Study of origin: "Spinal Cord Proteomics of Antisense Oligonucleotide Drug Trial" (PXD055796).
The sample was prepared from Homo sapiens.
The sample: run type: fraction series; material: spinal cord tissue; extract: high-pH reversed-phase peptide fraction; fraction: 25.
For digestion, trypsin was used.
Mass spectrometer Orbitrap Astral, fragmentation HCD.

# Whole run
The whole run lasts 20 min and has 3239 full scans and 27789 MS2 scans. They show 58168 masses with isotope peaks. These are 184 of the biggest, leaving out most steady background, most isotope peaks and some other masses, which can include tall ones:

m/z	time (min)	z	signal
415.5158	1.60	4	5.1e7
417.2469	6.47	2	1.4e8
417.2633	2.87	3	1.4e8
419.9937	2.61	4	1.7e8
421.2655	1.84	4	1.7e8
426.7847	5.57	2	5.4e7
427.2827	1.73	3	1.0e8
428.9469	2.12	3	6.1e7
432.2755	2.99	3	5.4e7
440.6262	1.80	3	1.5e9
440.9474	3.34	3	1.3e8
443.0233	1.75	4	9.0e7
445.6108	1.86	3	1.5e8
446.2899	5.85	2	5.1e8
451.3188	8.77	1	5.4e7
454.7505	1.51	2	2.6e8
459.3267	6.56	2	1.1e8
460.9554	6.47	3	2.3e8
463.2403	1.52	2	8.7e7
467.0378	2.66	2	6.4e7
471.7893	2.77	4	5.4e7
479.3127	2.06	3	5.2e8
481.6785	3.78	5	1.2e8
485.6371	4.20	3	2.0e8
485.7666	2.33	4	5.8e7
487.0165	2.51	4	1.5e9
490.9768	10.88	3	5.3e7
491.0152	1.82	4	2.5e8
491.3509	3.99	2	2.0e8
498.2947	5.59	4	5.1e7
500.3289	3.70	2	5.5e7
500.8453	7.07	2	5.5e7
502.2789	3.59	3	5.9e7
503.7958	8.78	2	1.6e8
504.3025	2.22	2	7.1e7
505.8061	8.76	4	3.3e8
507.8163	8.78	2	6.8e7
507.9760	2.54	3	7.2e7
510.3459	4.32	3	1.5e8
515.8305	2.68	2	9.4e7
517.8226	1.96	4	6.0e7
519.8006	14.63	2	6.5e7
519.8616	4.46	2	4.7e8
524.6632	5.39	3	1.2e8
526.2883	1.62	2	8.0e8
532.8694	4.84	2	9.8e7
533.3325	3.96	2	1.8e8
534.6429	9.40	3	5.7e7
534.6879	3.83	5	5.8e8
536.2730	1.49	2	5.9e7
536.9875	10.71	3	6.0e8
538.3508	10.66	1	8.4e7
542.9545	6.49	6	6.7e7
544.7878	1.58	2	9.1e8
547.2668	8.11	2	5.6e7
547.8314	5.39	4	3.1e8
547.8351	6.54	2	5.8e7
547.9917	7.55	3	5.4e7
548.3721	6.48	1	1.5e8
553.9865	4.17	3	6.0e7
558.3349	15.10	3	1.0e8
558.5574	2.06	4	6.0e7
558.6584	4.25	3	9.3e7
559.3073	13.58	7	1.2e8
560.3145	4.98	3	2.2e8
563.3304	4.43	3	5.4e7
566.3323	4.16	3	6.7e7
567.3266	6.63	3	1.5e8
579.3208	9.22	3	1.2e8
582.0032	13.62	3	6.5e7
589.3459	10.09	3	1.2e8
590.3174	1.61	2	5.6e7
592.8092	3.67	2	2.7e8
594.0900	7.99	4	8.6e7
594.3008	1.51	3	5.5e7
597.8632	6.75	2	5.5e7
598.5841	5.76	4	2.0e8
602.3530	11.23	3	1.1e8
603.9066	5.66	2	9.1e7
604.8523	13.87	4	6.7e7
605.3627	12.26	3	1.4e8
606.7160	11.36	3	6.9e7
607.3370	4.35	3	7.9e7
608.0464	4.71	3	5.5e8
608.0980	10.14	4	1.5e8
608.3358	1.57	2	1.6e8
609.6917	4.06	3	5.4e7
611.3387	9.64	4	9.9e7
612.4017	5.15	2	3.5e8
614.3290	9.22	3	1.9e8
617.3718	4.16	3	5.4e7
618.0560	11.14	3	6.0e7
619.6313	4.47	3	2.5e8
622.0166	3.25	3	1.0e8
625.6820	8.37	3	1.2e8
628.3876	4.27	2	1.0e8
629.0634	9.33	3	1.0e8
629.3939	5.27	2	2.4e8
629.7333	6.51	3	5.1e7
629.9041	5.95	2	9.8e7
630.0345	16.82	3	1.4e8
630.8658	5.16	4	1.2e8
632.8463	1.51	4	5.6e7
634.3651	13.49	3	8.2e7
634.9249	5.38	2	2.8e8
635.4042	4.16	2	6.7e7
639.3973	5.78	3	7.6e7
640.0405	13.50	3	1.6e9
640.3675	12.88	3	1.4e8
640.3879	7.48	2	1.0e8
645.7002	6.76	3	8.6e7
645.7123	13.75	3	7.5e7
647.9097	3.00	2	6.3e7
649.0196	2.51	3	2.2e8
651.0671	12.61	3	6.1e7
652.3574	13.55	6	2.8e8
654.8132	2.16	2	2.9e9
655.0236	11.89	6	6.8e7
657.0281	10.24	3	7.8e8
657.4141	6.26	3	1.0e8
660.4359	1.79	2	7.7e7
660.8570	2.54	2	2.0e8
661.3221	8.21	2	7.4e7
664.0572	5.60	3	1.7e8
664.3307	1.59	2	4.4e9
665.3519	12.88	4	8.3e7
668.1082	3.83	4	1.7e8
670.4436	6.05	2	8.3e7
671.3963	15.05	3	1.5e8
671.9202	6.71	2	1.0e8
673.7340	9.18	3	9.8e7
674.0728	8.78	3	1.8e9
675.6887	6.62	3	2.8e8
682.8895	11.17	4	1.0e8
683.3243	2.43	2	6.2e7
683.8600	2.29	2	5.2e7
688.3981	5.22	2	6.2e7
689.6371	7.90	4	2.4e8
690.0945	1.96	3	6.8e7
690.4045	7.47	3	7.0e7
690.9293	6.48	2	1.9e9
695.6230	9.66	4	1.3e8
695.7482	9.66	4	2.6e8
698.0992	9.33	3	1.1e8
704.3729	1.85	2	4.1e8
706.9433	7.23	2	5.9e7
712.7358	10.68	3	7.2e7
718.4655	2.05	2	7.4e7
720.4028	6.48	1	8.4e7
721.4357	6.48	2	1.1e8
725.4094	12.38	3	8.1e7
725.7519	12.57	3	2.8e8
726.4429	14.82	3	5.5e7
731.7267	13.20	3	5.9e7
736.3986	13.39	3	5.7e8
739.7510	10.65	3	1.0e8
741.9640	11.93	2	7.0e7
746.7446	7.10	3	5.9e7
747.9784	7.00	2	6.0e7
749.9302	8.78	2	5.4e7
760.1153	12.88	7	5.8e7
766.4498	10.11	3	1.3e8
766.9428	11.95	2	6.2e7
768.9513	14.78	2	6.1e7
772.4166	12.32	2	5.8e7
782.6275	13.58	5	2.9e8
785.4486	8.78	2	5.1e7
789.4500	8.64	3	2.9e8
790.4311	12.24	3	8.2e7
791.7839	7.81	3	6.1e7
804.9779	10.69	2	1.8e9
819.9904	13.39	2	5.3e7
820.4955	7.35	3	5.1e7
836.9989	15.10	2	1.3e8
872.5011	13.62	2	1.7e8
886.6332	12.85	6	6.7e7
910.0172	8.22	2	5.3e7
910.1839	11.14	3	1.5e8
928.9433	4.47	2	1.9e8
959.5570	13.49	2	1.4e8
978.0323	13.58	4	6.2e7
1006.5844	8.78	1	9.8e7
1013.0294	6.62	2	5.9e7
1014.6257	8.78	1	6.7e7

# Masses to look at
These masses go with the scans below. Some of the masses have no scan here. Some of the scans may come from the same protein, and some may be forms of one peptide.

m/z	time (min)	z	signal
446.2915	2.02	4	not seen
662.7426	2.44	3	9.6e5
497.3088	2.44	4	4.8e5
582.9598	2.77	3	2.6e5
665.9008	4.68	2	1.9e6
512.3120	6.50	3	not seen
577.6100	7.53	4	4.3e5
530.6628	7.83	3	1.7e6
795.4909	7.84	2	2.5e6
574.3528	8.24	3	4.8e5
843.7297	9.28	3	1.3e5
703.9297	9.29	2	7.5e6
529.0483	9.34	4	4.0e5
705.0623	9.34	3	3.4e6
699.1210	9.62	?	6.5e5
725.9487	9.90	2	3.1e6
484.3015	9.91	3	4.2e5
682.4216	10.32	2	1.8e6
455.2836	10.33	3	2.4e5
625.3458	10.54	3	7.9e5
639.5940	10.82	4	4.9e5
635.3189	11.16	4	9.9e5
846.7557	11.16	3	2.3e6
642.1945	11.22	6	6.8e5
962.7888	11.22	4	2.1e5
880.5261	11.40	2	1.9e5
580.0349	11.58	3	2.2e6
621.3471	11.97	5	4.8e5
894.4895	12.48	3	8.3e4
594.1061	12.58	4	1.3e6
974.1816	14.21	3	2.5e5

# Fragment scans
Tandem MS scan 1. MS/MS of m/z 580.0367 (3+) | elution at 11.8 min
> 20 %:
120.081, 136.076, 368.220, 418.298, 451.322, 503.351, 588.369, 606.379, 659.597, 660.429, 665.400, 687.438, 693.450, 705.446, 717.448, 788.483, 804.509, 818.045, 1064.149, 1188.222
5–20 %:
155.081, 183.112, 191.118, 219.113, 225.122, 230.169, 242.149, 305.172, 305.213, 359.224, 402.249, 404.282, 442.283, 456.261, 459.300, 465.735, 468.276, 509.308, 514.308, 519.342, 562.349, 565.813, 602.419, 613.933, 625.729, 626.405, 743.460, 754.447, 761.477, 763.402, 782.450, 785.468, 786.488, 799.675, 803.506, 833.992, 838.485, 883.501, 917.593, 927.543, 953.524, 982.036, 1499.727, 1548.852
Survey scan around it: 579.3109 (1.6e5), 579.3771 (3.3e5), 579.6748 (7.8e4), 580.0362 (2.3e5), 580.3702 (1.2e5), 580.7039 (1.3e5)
Candidate sequences:
- [+304.2071]-TISVVLQLEK[+304.2071], secure
From: DNA repair protein XRCC1 (XRCC1, P18887)
Explained peaks: whole tag 305.213; y4-H2O++ 402.249; y1+ 451.322; b2+ 519.342; y2-H2O+ 562.349; b3-H2O+ 588.369; b3+ 606.379; b4-H2O+ 687.438; y3+ 693.450; b4+ 705.446; y4-H2O+ 803.506; b5+ 804.509; b6+ 917.593

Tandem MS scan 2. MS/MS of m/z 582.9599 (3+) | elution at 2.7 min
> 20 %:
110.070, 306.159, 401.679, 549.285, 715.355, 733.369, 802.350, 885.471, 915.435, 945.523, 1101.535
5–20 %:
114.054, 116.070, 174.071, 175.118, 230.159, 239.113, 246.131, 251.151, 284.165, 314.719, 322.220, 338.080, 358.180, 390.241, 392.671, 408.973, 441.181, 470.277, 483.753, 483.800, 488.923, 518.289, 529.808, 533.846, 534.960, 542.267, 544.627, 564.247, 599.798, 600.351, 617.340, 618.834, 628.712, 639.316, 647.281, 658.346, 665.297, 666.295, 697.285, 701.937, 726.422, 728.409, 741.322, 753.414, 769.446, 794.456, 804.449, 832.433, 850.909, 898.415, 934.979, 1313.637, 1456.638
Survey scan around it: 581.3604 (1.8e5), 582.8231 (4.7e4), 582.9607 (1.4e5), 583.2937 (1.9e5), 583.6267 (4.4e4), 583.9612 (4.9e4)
Candidate sequences:
- [+304.2071]-Q[+0.9840]DPSVLHTEEMR, secure
From: Putative protein FAM10A5 (ST13P5, Q8NFI4) (or a close relative)
Explained peaks: H immonium 110.070; y1+ 175.118; HT internal 239.113; LH internal 251.151; y2+ 306.159; y6-H2O++ 392.671; y6++ 401.679; y9-H2O++ 542.267; b2+ 549.285; y4+ 564.247; y10++ 599.798; y5-H2O+ 647.281; y5+ 665.297; b4-H2O+ 715.355; b4+ 733.369; y6+ 802.350; b5+ 832.433; y7-NH3+ 898.415; y7+ 915.435; b6+ 945.523; y9+ 1101.535

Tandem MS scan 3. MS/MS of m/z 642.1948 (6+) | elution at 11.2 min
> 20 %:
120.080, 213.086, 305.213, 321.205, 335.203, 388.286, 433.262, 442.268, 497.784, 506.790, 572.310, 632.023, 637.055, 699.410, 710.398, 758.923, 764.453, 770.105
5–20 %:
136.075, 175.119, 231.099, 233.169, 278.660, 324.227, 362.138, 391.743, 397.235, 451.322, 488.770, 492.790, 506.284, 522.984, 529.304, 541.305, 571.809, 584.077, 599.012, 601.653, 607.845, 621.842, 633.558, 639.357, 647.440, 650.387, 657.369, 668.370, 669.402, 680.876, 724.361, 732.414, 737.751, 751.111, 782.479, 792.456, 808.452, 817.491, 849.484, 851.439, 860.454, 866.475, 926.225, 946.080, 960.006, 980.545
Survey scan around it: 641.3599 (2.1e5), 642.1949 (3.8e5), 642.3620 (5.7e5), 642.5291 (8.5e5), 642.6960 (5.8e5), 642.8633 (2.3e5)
Candidate sequences:
- [+304.2071]-HNLITEMVALNPDFK[+304.2071]PPADYK[+304.2071]PPATR, secure
From: Splicing factor 1 (SF1, Q15637)
Explained peaks: F immonium 120.080; Y immonium 136.075; y1+ 175.119; PD internal 213.086; TE internal 231.099; b2++ 278.660; whole tag 305.213; b3++ 335.203; TEM internal 362.138; b4++ 391.743; b5-H2O++ 433.262; b1+ 442.268; b6-H2O++ 497.784; y11+++ 506.284; b6++ 506.790; y5+ 541.305; b7++ 572.310; b8++ 621.842; precursor-NH3^6 639.357; y12+++ 650.387; b9++ 657.369; b3+ 669.402; y13+++ 699.410; y10++ 710.398; y14+++ 737.751; y11++ 758.923; y15+++ 770.105; b4+ 782.479; PDFK[+304.2071] internal 792.456; DYK[+304.2071]P internal 808.452; b18+++ 866.475

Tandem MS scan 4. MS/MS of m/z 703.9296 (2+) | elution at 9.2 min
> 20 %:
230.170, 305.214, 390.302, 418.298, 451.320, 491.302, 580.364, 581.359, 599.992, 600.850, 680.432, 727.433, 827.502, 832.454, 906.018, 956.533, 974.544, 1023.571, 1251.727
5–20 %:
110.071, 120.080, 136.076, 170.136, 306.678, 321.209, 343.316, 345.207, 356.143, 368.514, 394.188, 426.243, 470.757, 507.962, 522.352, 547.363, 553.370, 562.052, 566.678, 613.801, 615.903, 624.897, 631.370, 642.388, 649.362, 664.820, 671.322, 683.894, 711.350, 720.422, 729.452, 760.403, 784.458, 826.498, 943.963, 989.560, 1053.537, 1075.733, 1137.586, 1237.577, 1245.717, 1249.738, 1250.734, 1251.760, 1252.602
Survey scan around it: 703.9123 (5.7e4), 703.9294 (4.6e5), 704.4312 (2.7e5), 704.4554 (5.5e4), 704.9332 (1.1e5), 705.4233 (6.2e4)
Candidate sequences: not identified

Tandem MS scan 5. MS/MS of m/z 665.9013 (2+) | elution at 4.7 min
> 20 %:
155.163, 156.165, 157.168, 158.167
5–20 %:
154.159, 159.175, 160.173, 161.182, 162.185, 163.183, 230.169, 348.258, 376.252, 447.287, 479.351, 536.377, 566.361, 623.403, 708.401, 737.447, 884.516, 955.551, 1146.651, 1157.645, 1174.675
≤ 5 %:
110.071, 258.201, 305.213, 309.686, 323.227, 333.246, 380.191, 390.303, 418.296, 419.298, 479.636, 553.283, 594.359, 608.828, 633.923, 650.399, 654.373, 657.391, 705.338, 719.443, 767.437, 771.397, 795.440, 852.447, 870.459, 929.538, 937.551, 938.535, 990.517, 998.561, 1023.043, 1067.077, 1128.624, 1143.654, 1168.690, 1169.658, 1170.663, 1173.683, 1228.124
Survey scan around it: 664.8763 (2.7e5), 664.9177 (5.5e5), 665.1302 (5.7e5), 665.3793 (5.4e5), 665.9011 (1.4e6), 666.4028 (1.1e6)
Candidate sequences: unidentified

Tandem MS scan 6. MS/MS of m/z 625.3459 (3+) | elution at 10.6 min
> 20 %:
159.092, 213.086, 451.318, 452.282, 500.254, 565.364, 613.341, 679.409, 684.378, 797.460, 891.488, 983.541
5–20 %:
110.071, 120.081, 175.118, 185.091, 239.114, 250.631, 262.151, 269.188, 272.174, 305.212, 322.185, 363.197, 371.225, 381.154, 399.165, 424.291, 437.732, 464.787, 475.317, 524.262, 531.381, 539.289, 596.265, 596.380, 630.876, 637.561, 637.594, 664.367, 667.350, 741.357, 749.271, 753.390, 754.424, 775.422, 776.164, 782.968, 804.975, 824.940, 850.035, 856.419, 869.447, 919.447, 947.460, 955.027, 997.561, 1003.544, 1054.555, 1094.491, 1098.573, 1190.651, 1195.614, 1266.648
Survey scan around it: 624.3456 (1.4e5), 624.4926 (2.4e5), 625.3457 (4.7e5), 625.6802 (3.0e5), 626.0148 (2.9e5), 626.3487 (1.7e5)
Candidate sequences:
- [+304.2071]-FINPDWIALHTSR, secure
From: Dolichyl pyrophosphate Man9GlcNAc2 alpha-1,3-glucosyltransferase (ALG6, Q9Y672)
Explained peaks: H immonium 110.071; F immonium 120.081; W immonium 159.092; y1+ 175.118; PD-CO internal 185.091; PD internal 213.086; HT internal 239.114; y4++ 250.631; y2+ 262.151; whole tag 305.212; ALH internal 322.185; y3+ 363.197; PDW internal 399.165; a1+ 424.291; b1+ 452.282; y4+ 500.254; b2+ 565.364; y5+ 613.341; y6-NH3+ 667.350; b3+ 679.409; y6+ 684.378; y7+ 797.460; b5+ 891.488; y8+ 983.541; y9+ 1098.573; b7+ 1190.651; y10+ 1195.614

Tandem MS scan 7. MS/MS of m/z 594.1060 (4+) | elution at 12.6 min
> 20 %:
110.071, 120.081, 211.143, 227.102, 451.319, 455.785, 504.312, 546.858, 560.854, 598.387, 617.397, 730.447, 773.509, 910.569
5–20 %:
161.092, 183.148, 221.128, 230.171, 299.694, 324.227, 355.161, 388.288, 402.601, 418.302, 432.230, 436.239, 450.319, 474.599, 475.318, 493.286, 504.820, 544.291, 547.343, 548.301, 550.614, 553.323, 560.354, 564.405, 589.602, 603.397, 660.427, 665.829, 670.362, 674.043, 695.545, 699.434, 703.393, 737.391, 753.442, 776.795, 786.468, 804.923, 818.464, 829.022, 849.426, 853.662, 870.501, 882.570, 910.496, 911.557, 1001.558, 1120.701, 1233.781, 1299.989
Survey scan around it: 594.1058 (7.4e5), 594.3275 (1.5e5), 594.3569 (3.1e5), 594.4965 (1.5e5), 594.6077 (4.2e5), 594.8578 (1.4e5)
Candidate sequences:
- [+304.2071]-LELLHPIIPEQSTFK[+304.2071], secure
From: Protein SGT1 homolog (SUGT1, Q9Y2Z0)
Explained peaks: H immonium 110.071; F immonium 120.081; PI-CO internal 183.148; PI internal 211.143; PE internal 227.102; y2++ 299.694; PII internal 324.227; PEQ internal 355.161; b1+ 418.302; y1+ 451.319; b5++ 455.785; b6++ 504.312; b2+ 547.343; b7++ 560.854; precursor-H2O++++ 589.602; y2+ 598.387; b8++ 617.397; b3+ 660.427; y3+ 699.434; b10++ 730.447; b4+ 773.509; y4+ 786.468; a5+ 882.570; b5+ 910.569; b7+ 1120.701; b8+ 1233.781

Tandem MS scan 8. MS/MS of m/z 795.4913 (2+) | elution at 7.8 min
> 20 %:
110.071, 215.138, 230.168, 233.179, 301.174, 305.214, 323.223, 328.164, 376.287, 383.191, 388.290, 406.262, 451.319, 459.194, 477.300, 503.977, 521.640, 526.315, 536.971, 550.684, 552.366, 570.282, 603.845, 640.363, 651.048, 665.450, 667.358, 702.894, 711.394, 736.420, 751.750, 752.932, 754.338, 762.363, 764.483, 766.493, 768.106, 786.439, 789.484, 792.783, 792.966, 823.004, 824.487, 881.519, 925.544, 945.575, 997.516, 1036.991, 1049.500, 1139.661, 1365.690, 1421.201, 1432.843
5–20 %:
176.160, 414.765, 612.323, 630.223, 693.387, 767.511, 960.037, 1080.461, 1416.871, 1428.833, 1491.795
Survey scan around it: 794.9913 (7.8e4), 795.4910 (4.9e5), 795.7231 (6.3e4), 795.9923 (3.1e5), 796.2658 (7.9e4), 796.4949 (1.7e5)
Candidate sequences:
- [+304.2071]-TAYALTLTK[+304.2071], secure
From: Complement C4-A (C4A, P0C0L4) (or a close relative)
Explained peaks: whole tag 305.214; b1+ 406.262; y1+ 451.319; b2+ 477.300; y2+ 552.366; b3+ 640.363; y3+ 665.450; b4-H2O+ 693.387; b4+ 711.394; y4+ 766.493; b5+ 824.487; b8+ 1139.661

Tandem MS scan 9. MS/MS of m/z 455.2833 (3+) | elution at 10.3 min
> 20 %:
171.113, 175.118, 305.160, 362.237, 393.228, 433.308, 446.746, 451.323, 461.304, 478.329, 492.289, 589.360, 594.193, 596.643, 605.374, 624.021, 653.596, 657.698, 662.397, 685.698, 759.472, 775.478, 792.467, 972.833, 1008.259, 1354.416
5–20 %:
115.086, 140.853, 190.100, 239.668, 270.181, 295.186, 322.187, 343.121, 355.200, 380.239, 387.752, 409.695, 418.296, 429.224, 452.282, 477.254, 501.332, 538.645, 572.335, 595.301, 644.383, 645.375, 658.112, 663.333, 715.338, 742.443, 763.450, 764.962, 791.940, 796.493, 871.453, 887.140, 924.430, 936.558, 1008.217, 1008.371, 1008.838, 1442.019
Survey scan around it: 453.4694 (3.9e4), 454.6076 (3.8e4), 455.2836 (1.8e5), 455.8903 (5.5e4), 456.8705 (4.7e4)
Candidate sequences:
- [+304.2071]-GVQLGLVAFR, secure
From: Mitochondrial chaperone BCS1 (BCS1L, Q9Y276)
Explained peaks: LG internal 171.113; y1+ 175.118; GLV internal 270.181; y2-NH3+ 305.160; y2+ 322.187; b1+ 362.237; y3+ 393.228; a2+ 433.308; y8++ 452.282; b2+ 461.304; y4+ 492.289; b3-NH3+ 572.335; b3+ 589.360; y5+ 605.374; y6-NH3+ 645.375; y6+ 662.397; b5-NH3+ 742.443; b5+ 759.472; y7+ 775.478

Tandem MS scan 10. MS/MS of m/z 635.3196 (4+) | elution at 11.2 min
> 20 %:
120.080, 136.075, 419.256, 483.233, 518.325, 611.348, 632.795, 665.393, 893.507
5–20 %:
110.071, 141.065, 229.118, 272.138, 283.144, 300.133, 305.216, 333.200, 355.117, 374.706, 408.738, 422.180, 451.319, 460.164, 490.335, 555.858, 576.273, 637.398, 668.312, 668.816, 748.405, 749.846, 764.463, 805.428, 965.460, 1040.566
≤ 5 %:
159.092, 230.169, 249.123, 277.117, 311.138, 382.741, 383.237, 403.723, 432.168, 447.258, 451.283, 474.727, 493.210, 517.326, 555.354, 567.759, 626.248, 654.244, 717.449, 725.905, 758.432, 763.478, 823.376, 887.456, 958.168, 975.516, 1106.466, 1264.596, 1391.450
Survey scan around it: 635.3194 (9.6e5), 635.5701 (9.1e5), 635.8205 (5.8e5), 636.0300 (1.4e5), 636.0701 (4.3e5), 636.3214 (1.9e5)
Candidate sequences:
- [+304.2071]-NVFVEFYAP[+15.9949]WC[+57.0215]GHC[+57.0215]K[+304.2071], probable
From: Protein disulfide-isomerase (P4HB, P07237)
Explained peaks: H immonium 110.071; F immonium 120.080; Y immonium 136.075; W immonium 159.092; VE internal 229.118; EF-CO internal 249.123; P[+15.9949]W-CO internal 272.138; EF internal 277.117; FY-CO internal 283.144; P[+15.9949]W internal 300.133; whole tag 305.216; FY internal 311.138; C[+57.0215]GH internal 355.117; y3++ 374.706; b1+ 419.256; y1+ 451.319; P[+15.9949]WC[+57.0215] internal 460.164; y5++ 483.233; a2+ 490.335; b2+ 518.325; y6-NH3++ 567.759; y6++ 576.273; y2+ 611.348; y7++ 632.795; a3+ 637.398; P[+15.9949]WC[+57.0215]GH internal 654.244; b3+ 665.393; y8++ 668.312; y8++ iso1 668.816; y3+ 748.405; y9++ 749.846; b4+ 764.463; y4+ 805.428; y10++ 823.376; b5+ 893.507; y5+ 965.460; b6+ 1040.566; y7+ 1264.596

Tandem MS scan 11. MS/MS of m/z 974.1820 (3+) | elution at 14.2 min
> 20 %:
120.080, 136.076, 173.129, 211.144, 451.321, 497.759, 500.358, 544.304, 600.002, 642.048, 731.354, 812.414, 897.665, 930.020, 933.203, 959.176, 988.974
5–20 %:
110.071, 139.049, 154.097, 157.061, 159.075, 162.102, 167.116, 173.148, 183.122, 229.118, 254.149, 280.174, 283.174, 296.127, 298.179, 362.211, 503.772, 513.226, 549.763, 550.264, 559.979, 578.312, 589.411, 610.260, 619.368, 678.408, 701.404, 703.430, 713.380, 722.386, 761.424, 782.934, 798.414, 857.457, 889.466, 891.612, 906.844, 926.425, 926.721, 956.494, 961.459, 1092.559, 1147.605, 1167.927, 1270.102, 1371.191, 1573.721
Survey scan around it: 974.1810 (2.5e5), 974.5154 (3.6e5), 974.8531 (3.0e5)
Candidate sequences:
- [+304.2071]-DGTYAVTYVPLTAGMYTLTM[+15.9949]K[+304.2071], outside chance
- [+304.2071]-DGTYAVTYVPLTAGM[+15.9949]YTLTMK[+304.2071], outside chance
The fragments leave the site open.
From: Filamin-B (FLNB, O75369), if the peptide is right
Explained peaks (top candidate): Y immonium 136.076; y1+ 451.321; b3+ 578.312; b5+ 812.414

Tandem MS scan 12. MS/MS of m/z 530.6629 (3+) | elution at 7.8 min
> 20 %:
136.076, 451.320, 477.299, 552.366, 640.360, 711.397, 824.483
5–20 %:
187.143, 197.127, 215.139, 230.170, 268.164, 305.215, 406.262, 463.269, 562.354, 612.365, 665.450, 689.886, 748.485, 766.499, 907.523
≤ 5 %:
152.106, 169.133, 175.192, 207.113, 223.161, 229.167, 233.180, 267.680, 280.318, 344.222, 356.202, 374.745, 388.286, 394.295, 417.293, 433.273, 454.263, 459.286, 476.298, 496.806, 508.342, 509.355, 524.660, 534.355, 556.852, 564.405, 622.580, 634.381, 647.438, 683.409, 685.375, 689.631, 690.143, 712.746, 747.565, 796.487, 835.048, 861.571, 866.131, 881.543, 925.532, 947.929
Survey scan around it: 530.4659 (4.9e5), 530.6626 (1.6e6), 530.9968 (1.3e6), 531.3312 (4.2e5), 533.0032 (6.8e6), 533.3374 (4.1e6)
The same neutral mass as scan 8, at another charge and at about the same time. Recurring here: scan 8's b2+, b3+, b4+, b5+, y1+, y2+, y3+ and y4+.
Candidate sequences:
- [+304.2071]-TAYALTLTK[+304.2071], secure
From: Complement C4-A (C4A, P0C0L4) (or a close relative)
Explained peaks: Y immonium 136.076; LT-CO internal 187.143; LT-H2O internal 197.127; LT internal 215.139; y2-H2O++ 267.680; whole tag 305.215; y4-H2O++ 374.745; b1+ 406.262; y1+ 451.320; b2-H2O+ 459.286; b2+ 477.299; precursor-H2O+++ 524.660; y2-H2O+ 534.355; y2+ 552.366; a3+ 612.365; b3+ 640.360; y3-H2O+ 647.438; y3+ 665.450; b4+ 711.397; y4-H2O+ 748.485; y4+ 766.499; a5+ 796.487; b5+ 824.483; y5-H2O+ 861.571; b6-H2O+ 907.523; b6+ 925.532

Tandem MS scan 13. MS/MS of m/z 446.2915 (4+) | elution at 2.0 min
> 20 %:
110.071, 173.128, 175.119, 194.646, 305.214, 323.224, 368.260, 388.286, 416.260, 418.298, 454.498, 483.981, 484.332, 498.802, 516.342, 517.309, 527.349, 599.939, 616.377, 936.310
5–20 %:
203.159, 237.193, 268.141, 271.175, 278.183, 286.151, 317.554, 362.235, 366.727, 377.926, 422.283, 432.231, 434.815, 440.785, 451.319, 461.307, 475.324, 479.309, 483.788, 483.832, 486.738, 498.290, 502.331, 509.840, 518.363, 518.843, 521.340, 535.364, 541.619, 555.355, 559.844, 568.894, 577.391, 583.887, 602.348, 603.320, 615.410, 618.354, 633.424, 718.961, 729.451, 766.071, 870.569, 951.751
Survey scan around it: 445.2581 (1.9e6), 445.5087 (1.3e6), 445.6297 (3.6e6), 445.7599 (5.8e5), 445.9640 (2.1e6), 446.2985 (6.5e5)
Candidate sequences:
- K[+304.2071]TK[+304.2071]SIVTLQR, uncertain
- [+304.2071]-KTK[+304.2071]SIVTLQR, uncertain
The fragments leave the site open.
From: Myelin P2 protein (PMP2, P02689)
Explained peaks (top candidate): y1+ 175.119; y2-NH3+ 286.151; whole tag 305.214; y3+ 416.260; b3-NH3++ 475.324; b3++ 483.832; b2-H2O+ 516.342; y4+ 517.309; b4-NH3++ 518.843; b4++ 527.349; b5++ 583.887; y5+ 616.377; b6++ 633.424; y6+ 729.451

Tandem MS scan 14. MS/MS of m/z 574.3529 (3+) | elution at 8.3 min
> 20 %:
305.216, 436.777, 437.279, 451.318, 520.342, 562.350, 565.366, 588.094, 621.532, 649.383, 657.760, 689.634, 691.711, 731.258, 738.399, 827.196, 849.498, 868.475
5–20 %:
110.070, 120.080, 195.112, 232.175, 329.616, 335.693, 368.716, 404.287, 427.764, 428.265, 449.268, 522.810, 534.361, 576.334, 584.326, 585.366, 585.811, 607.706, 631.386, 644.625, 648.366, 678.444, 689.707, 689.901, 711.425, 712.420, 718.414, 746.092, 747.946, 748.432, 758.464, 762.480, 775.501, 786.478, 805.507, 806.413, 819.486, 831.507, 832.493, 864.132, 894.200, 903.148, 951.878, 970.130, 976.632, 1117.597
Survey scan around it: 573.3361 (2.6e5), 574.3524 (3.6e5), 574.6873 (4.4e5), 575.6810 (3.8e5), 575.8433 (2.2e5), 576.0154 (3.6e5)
Candidate sequences:
- [+304.2071]-GSLSLSPPLNK[+304.2071], secure
From: Intraflagellar transport protein 22 homolog (IFT22, Q9H7X7)
Explained peaks: whole tag 305.216; y5-NH3++ 428.265; y5++ 436.777; b2+ 449.268; y1+ 451.318; a3+ 534.361; b3+ 562.350; y2+ 565.366; b4+ 649.383; y3+ 678.444; y4-NH3+ 758.464; b5+ 762.480; y4+ 775.501; b6+ 849.498

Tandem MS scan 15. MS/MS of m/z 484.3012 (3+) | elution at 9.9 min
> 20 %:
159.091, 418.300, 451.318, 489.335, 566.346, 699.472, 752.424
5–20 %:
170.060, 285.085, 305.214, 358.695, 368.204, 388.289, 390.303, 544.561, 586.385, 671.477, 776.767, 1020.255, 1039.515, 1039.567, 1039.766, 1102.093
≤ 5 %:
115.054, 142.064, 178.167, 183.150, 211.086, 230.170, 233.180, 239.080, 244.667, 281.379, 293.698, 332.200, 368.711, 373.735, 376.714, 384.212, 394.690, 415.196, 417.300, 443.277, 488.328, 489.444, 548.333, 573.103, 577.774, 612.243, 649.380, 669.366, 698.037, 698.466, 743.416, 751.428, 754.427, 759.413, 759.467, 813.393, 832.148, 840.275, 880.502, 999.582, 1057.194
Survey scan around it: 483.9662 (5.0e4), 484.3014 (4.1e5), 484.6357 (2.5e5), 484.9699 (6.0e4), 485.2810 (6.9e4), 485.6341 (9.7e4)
Candidate sequences:
- [+304.2071]-LAPIWDK[+304.2071], secure
From: Protein disulfide-isomerase (P4HB, P07237)
Explained peaks: W immonium 159.091; whole tag 305.214; y3-NH3++ 368.204; y3++ 376.714; a1+ 390.303; IWD internal 415.196; b1+ 418.300; y1+ 451.318; b2+ 489.335; y2-H2O+ 548.333; y2+ 566.346; b3+ 586.385; a4+ 671.477; b4+ 699.472; y3+ 752.424

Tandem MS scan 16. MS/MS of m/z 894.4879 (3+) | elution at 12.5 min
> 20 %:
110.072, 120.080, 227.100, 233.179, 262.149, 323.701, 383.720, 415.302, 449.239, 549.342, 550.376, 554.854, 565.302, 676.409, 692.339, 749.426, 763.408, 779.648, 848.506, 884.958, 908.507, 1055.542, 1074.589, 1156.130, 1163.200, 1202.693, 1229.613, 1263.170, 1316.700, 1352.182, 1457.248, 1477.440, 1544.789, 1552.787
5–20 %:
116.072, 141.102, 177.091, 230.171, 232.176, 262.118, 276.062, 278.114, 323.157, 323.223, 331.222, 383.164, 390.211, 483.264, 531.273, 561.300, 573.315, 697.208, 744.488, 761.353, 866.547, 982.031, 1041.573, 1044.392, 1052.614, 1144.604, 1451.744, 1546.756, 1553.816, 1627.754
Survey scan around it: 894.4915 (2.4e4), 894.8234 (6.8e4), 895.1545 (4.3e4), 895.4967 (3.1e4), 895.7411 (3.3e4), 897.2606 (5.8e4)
Candidate sequences: unassigned

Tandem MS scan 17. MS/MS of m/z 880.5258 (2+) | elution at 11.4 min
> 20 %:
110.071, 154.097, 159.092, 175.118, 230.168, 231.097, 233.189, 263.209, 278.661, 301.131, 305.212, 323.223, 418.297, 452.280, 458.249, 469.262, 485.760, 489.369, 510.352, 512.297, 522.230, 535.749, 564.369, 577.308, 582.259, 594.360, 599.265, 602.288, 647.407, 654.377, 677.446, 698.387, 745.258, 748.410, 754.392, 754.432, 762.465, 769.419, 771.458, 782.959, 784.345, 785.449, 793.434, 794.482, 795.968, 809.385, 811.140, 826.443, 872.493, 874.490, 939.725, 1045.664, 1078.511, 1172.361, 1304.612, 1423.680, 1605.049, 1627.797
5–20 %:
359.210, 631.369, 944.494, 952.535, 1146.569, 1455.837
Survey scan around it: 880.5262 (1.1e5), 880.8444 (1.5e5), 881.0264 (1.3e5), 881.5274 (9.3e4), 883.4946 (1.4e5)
Candidate sequences:
- [+304.2071]-ISSIGFTLADK[+304.2071], uncertain
From: Complex I intermediate-associated protein 30, mitochondrial (NDUFAF1, Q9Y375), if the peptide is right
Explained peaks: whole tag 305.212; b1+ 418.297; a3+ 564.369; b5+ 762.465

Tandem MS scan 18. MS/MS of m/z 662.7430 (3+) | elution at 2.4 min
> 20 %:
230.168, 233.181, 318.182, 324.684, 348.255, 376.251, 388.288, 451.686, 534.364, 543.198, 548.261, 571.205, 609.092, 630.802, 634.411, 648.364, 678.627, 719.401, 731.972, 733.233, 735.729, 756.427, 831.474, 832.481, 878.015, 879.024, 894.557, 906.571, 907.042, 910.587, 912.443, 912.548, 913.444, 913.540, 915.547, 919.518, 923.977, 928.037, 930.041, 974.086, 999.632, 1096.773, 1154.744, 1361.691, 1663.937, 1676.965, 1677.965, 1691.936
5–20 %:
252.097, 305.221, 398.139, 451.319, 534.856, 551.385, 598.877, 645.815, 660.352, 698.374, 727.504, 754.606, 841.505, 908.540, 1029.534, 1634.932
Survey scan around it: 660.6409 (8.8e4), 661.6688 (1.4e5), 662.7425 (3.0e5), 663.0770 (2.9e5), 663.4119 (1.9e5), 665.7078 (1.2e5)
Candidate sequences:
- [+304.2071]-AGGSAALSPSK[+304.2071]K[+304.2071], secure
From: Histone H1.10 (H1-10, Q92522)
Explained peaks: a1+ 348.255; b1+ 376.251; y1+ 451.319; y4++ 534.364; y6++ 634.411; b5+ 648.364; b6+ 719.401; b7+ 832.481; b8+ 919.518; y5+ 1154.744

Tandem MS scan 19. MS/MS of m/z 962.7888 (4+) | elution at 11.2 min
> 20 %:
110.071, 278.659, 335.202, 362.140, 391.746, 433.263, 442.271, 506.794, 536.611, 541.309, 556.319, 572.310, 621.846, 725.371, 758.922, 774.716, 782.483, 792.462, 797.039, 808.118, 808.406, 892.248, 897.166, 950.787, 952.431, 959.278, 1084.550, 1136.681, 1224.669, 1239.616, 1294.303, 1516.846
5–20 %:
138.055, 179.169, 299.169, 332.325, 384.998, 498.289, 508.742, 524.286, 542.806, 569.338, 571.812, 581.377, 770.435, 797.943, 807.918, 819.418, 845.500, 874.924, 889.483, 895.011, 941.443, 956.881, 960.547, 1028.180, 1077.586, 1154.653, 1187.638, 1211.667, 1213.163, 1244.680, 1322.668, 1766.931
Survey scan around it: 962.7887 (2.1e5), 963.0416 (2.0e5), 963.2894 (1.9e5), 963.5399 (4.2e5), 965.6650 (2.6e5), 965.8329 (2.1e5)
Same neutral mass as scan 3, in a different charge state and at about the same time. The peaks in common include that scan's b3++, b4+, b4++, b6++, b7++, b8++, y5+ and y11++.
Candidate sequences:
- [+304.2071]-HNLITEMVALNPDFK[+304.2071]PPADYK[+304.2071]PPATR, probable
From: Splicing factor 1 (SF1, Q15637)
Explained peaks: H immonium 110.071; b2++ 278.659; ALN internal 299.169; b3++ 335.202; TEM internal 362.140; b4++ 391.746; b5-H2O++ 433.263; b1+ 442.271; b6++ 506.794; y5-NH3+ 524.286; y5+ 541.309; b2+ 556.319; b7++ 572.310; b8++ 621.846; y11++ 758.922; b4+ 782.483; PDFK[+304.2071] internal 792.462; y16+++ 808.118; y7+ 1136.681; y15++ 1154.653; y16++ 1211.667; b8-H2O+ 1224.669; y11+ 1516.846

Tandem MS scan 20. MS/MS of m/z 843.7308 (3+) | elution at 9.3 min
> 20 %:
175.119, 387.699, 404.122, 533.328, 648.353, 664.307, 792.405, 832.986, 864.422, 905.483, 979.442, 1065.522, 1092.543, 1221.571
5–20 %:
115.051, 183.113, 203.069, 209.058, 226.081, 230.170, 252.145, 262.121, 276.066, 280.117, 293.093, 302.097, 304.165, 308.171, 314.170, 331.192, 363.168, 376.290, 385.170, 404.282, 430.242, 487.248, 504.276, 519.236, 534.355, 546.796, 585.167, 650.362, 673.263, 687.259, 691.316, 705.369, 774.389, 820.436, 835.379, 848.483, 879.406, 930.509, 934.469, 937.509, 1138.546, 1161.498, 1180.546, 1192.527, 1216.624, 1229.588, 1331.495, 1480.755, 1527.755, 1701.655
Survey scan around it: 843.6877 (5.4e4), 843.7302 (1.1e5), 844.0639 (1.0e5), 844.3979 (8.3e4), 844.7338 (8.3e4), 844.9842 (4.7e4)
Candidate sequences:
- [+304.2071]-VEN[+0.9840]GSLC[+57.0215]DQEIDSIC[+57.0215]SIER, secure
From: Phosphatidylinositol 3,4,5-trisphosphate 3-phosphatase and dual-specificity protein phosphatase PTEN (PTEN, P60484)
Explained peaks: y1+ 175.119; C[+57.0215]D internal 276.066; EN[+0.9840]G internal 302.097; y2+ 304.165; a1+ 376.290; C[+57.0215]DQ internal 404.122; b1+ 404.282; y4-NH3+ 487.248; y4+ 504.276; b2+ 533.328; b3+ 648.353; y5+ 664.307; b4+ 705.369; b5-H2O+ 774.389; b5+ 792.405; y7+ 864.422; b6+ 905.483; y8+ 979.442; b7+ 1065.522; y9+ 1092.543; b8+ 1180.546; y10+ 1221.571

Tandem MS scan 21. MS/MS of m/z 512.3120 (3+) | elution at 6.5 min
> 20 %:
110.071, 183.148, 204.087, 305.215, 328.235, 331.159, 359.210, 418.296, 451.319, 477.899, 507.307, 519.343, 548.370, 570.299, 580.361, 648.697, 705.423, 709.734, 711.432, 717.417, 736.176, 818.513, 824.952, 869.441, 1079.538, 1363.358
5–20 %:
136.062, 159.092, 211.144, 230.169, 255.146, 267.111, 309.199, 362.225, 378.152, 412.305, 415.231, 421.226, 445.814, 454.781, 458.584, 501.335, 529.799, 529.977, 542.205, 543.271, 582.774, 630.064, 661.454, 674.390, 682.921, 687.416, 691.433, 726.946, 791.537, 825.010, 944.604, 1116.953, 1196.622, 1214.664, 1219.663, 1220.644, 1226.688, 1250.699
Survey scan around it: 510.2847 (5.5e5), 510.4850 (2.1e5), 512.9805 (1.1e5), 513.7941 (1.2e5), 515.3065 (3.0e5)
Candidate sequences:
- [+304.2071]-LTWLHEK[+304.2071], secure
From: Interferon-induced protein 44 (IFI44, Q8TCB0)
Explained peaks: H immonium 110.071; W immonium 159.092; whole tag 305.215; y3++ 359.210; b1+ 418.296; y1+ 451.319; b2-H2O+ 501.335; b2+ 519.343; y2+ 580.361; b3-H2O+ 687.416; b3+ 705.423; y3+ 717.417; b4+ 818.513

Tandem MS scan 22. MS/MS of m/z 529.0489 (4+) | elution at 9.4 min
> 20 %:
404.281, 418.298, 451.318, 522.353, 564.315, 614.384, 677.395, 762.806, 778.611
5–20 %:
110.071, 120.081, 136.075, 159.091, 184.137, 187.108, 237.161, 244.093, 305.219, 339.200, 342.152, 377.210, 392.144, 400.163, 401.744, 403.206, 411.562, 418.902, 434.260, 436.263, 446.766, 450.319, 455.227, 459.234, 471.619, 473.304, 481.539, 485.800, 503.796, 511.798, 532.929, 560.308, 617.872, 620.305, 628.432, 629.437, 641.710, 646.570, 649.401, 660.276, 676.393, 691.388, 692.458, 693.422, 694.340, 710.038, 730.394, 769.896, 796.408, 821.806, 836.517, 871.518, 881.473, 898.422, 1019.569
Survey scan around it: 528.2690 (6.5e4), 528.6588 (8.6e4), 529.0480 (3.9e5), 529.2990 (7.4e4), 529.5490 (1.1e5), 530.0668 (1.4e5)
Candidate sequences:
- [+304.2071]-VC[+57.0215]IVGSGNWGSAVAK[+304.2071], secure
From: Glycerol-3-phosphate dehydrogenase 1-like protein (GPD1L, Q8N335)
Explained peaks: W immonium 159.091; b1+ 404.281; y1+ 451.318; y7++ 511.798; y2+ 522.353; y8-NH3++ 560.308; b2+ 564.315; a3+ 649.401; b3+ 677.395; y4+ 692.458; y6+ 836.517

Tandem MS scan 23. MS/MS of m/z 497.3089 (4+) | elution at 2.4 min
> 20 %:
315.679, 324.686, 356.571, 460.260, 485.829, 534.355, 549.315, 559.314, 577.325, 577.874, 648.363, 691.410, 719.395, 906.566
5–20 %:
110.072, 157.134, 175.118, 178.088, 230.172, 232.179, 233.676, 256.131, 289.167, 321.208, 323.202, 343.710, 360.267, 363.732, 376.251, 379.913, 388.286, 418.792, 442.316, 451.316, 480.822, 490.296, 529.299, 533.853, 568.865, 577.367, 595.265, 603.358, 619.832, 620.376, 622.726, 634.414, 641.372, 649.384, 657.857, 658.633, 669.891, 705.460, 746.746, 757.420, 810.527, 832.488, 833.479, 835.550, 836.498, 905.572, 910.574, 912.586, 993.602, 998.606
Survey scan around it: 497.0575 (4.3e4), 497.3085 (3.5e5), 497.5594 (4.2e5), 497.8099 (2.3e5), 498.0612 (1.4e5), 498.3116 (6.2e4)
The same neutral mass as scan 18, at another charge and at about the same time. The peaks in common include that scan's b1+, b5+, b6+, b7+, y1+, y4++ and y6++.
Candidate sequences:
- [+304.2071]-AGGSAALSPSK[+304.2071]K[+304.2071], secure
From: Histone H1.10 (H1-10, Q92522)
Explained peaks: y4+++ 356.571; b1+ 376.251; y2++ 442.316; y1+ 451.316; y3++ 485.829; b3+ 490.296; y4++ 534.355; b4-H2O+ 559.314; y5-H2O++ 568.865; b4+ 577.325; y5++ 577.874; y6++ 634.414; b5+ 648.363; y8++ 705.460; b6+ 719.395; b7+ 832.488

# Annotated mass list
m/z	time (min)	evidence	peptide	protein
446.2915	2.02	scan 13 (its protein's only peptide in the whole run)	K[+304.2071]TK[+304.2071]SIVTLQR (site uncertain)	PMP2 (rests on one peptide)
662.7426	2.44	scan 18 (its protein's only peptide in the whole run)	[+304.2071]-AGGSAALSPSK[+304.2071]K[+304.2071]	H1-10 (rests on one peptide)
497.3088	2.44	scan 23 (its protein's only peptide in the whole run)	[+304.2071]-AGGSAALSPSK[+304.2071]K[+304.2071]	H1-10 (rests on one peptide)
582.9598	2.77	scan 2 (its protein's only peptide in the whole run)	[+304.2071]-Q[+0.9840]DPSVLHTEEMR	ST13P5 (or a close relative) (rests on one peptide)
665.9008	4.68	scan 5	unknown	-
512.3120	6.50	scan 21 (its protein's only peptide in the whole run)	[+304.2071]-LTWLHEK[+304.2071]	IFI44 (rests on one peptide)
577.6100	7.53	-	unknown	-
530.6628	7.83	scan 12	[+304.2071]-TAYALTLTK[+304.2071]	C4A (or a close relative)
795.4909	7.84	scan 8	[+304.2071]-TAYALTLTK[+304.2071]	C4A (or a close relative)
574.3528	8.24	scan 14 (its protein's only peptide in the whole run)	[+304.2071]-GSLSLSPPLNK[+304.2071]	IFT22 (rests on one peptide)
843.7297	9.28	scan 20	[+304.2071]-VEN[+0.9840]GSLC[+57.0215]DQEIDSIC[+57.0215]SIER	PTEN
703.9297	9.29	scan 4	unknown	-
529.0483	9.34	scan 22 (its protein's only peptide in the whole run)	[+304.2071]-VC[+57.0215]IVGSGNWGSAVAK[+304.2071]	GPD1L (rests on one peptide)
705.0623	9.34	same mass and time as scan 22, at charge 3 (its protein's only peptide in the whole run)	[+304.2071]-VC[+57.0215]IVGSGNWGSAVAK[+304.2071]	GPD1L (rests on one peptide)
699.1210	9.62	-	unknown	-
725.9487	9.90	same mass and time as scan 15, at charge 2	[+304.2071]-LAPIWDK[+304.2071]	P4HB
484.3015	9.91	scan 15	[+304.2071]-LAPIWDK[+304.2071]	P4HB
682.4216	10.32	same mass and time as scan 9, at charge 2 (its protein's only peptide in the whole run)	[+304.2071]-GVQLGLVAFR	BCS1L (rests on one peptide)
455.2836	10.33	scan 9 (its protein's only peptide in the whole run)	[+304.2071]-GVQLGLVAFR	BCS1L (rests on one peptide)
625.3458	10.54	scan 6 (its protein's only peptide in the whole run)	[+304.2071]-FINPDWIALHTSR	ALG6 (rests on one peptide)
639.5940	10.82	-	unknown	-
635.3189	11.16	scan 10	[+304.2071]-NVFVEFYAP[+15.9949]WC[+57.0215]GHC[+57.0215]K[+304.2071]	P4HB
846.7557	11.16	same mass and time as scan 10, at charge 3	[+304.2071]-NVFVEFYAP[+15.9949]WC[+57.0215]GHC[+57.0215]K[+304.2071]	P4HB
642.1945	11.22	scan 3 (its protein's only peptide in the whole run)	[+304.2071]-HNLITEMVALNPDFK[+304.2071]PPADYK[+304.2071]PPATR	SF1 (rests on one peptide)
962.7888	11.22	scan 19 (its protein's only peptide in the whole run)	[+304.2071]-HNLITEMVALNPDFK[+304.2071]PPADYK[+304.2071]PPATR	SF1 (rests on one peptide)
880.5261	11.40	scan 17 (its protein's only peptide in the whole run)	[+304.2071]-ISSIGFTLADK[+304.2071] (only a guess)	NDUFAF1, if the peptide is right (rests on one peptide)
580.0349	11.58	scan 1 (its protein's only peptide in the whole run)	[+304.2071]-TISVVLQLEK[+304.2071]	XRCC1 (rests on one peptide)
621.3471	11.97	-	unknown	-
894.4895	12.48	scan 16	unknown	-
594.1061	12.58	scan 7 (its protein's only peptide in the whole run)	[+304.2071]-LELLHPIIPEQSTFK[+304.2071]	SUGT1 (rests on one peptide)
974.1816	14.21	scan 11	[+304.2071]-DGTYAVTYVPLTAGMYTLTM[+15.9949]K[+304.2071] (only a guess)	FLNB, if the peptide is right

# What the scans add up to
- Scans 10 and 15: 2 peptides of Protein disulfide-isomerase (P4HB, P07237). These scans cover residues 387-401 and 403-409 of its 508 residues.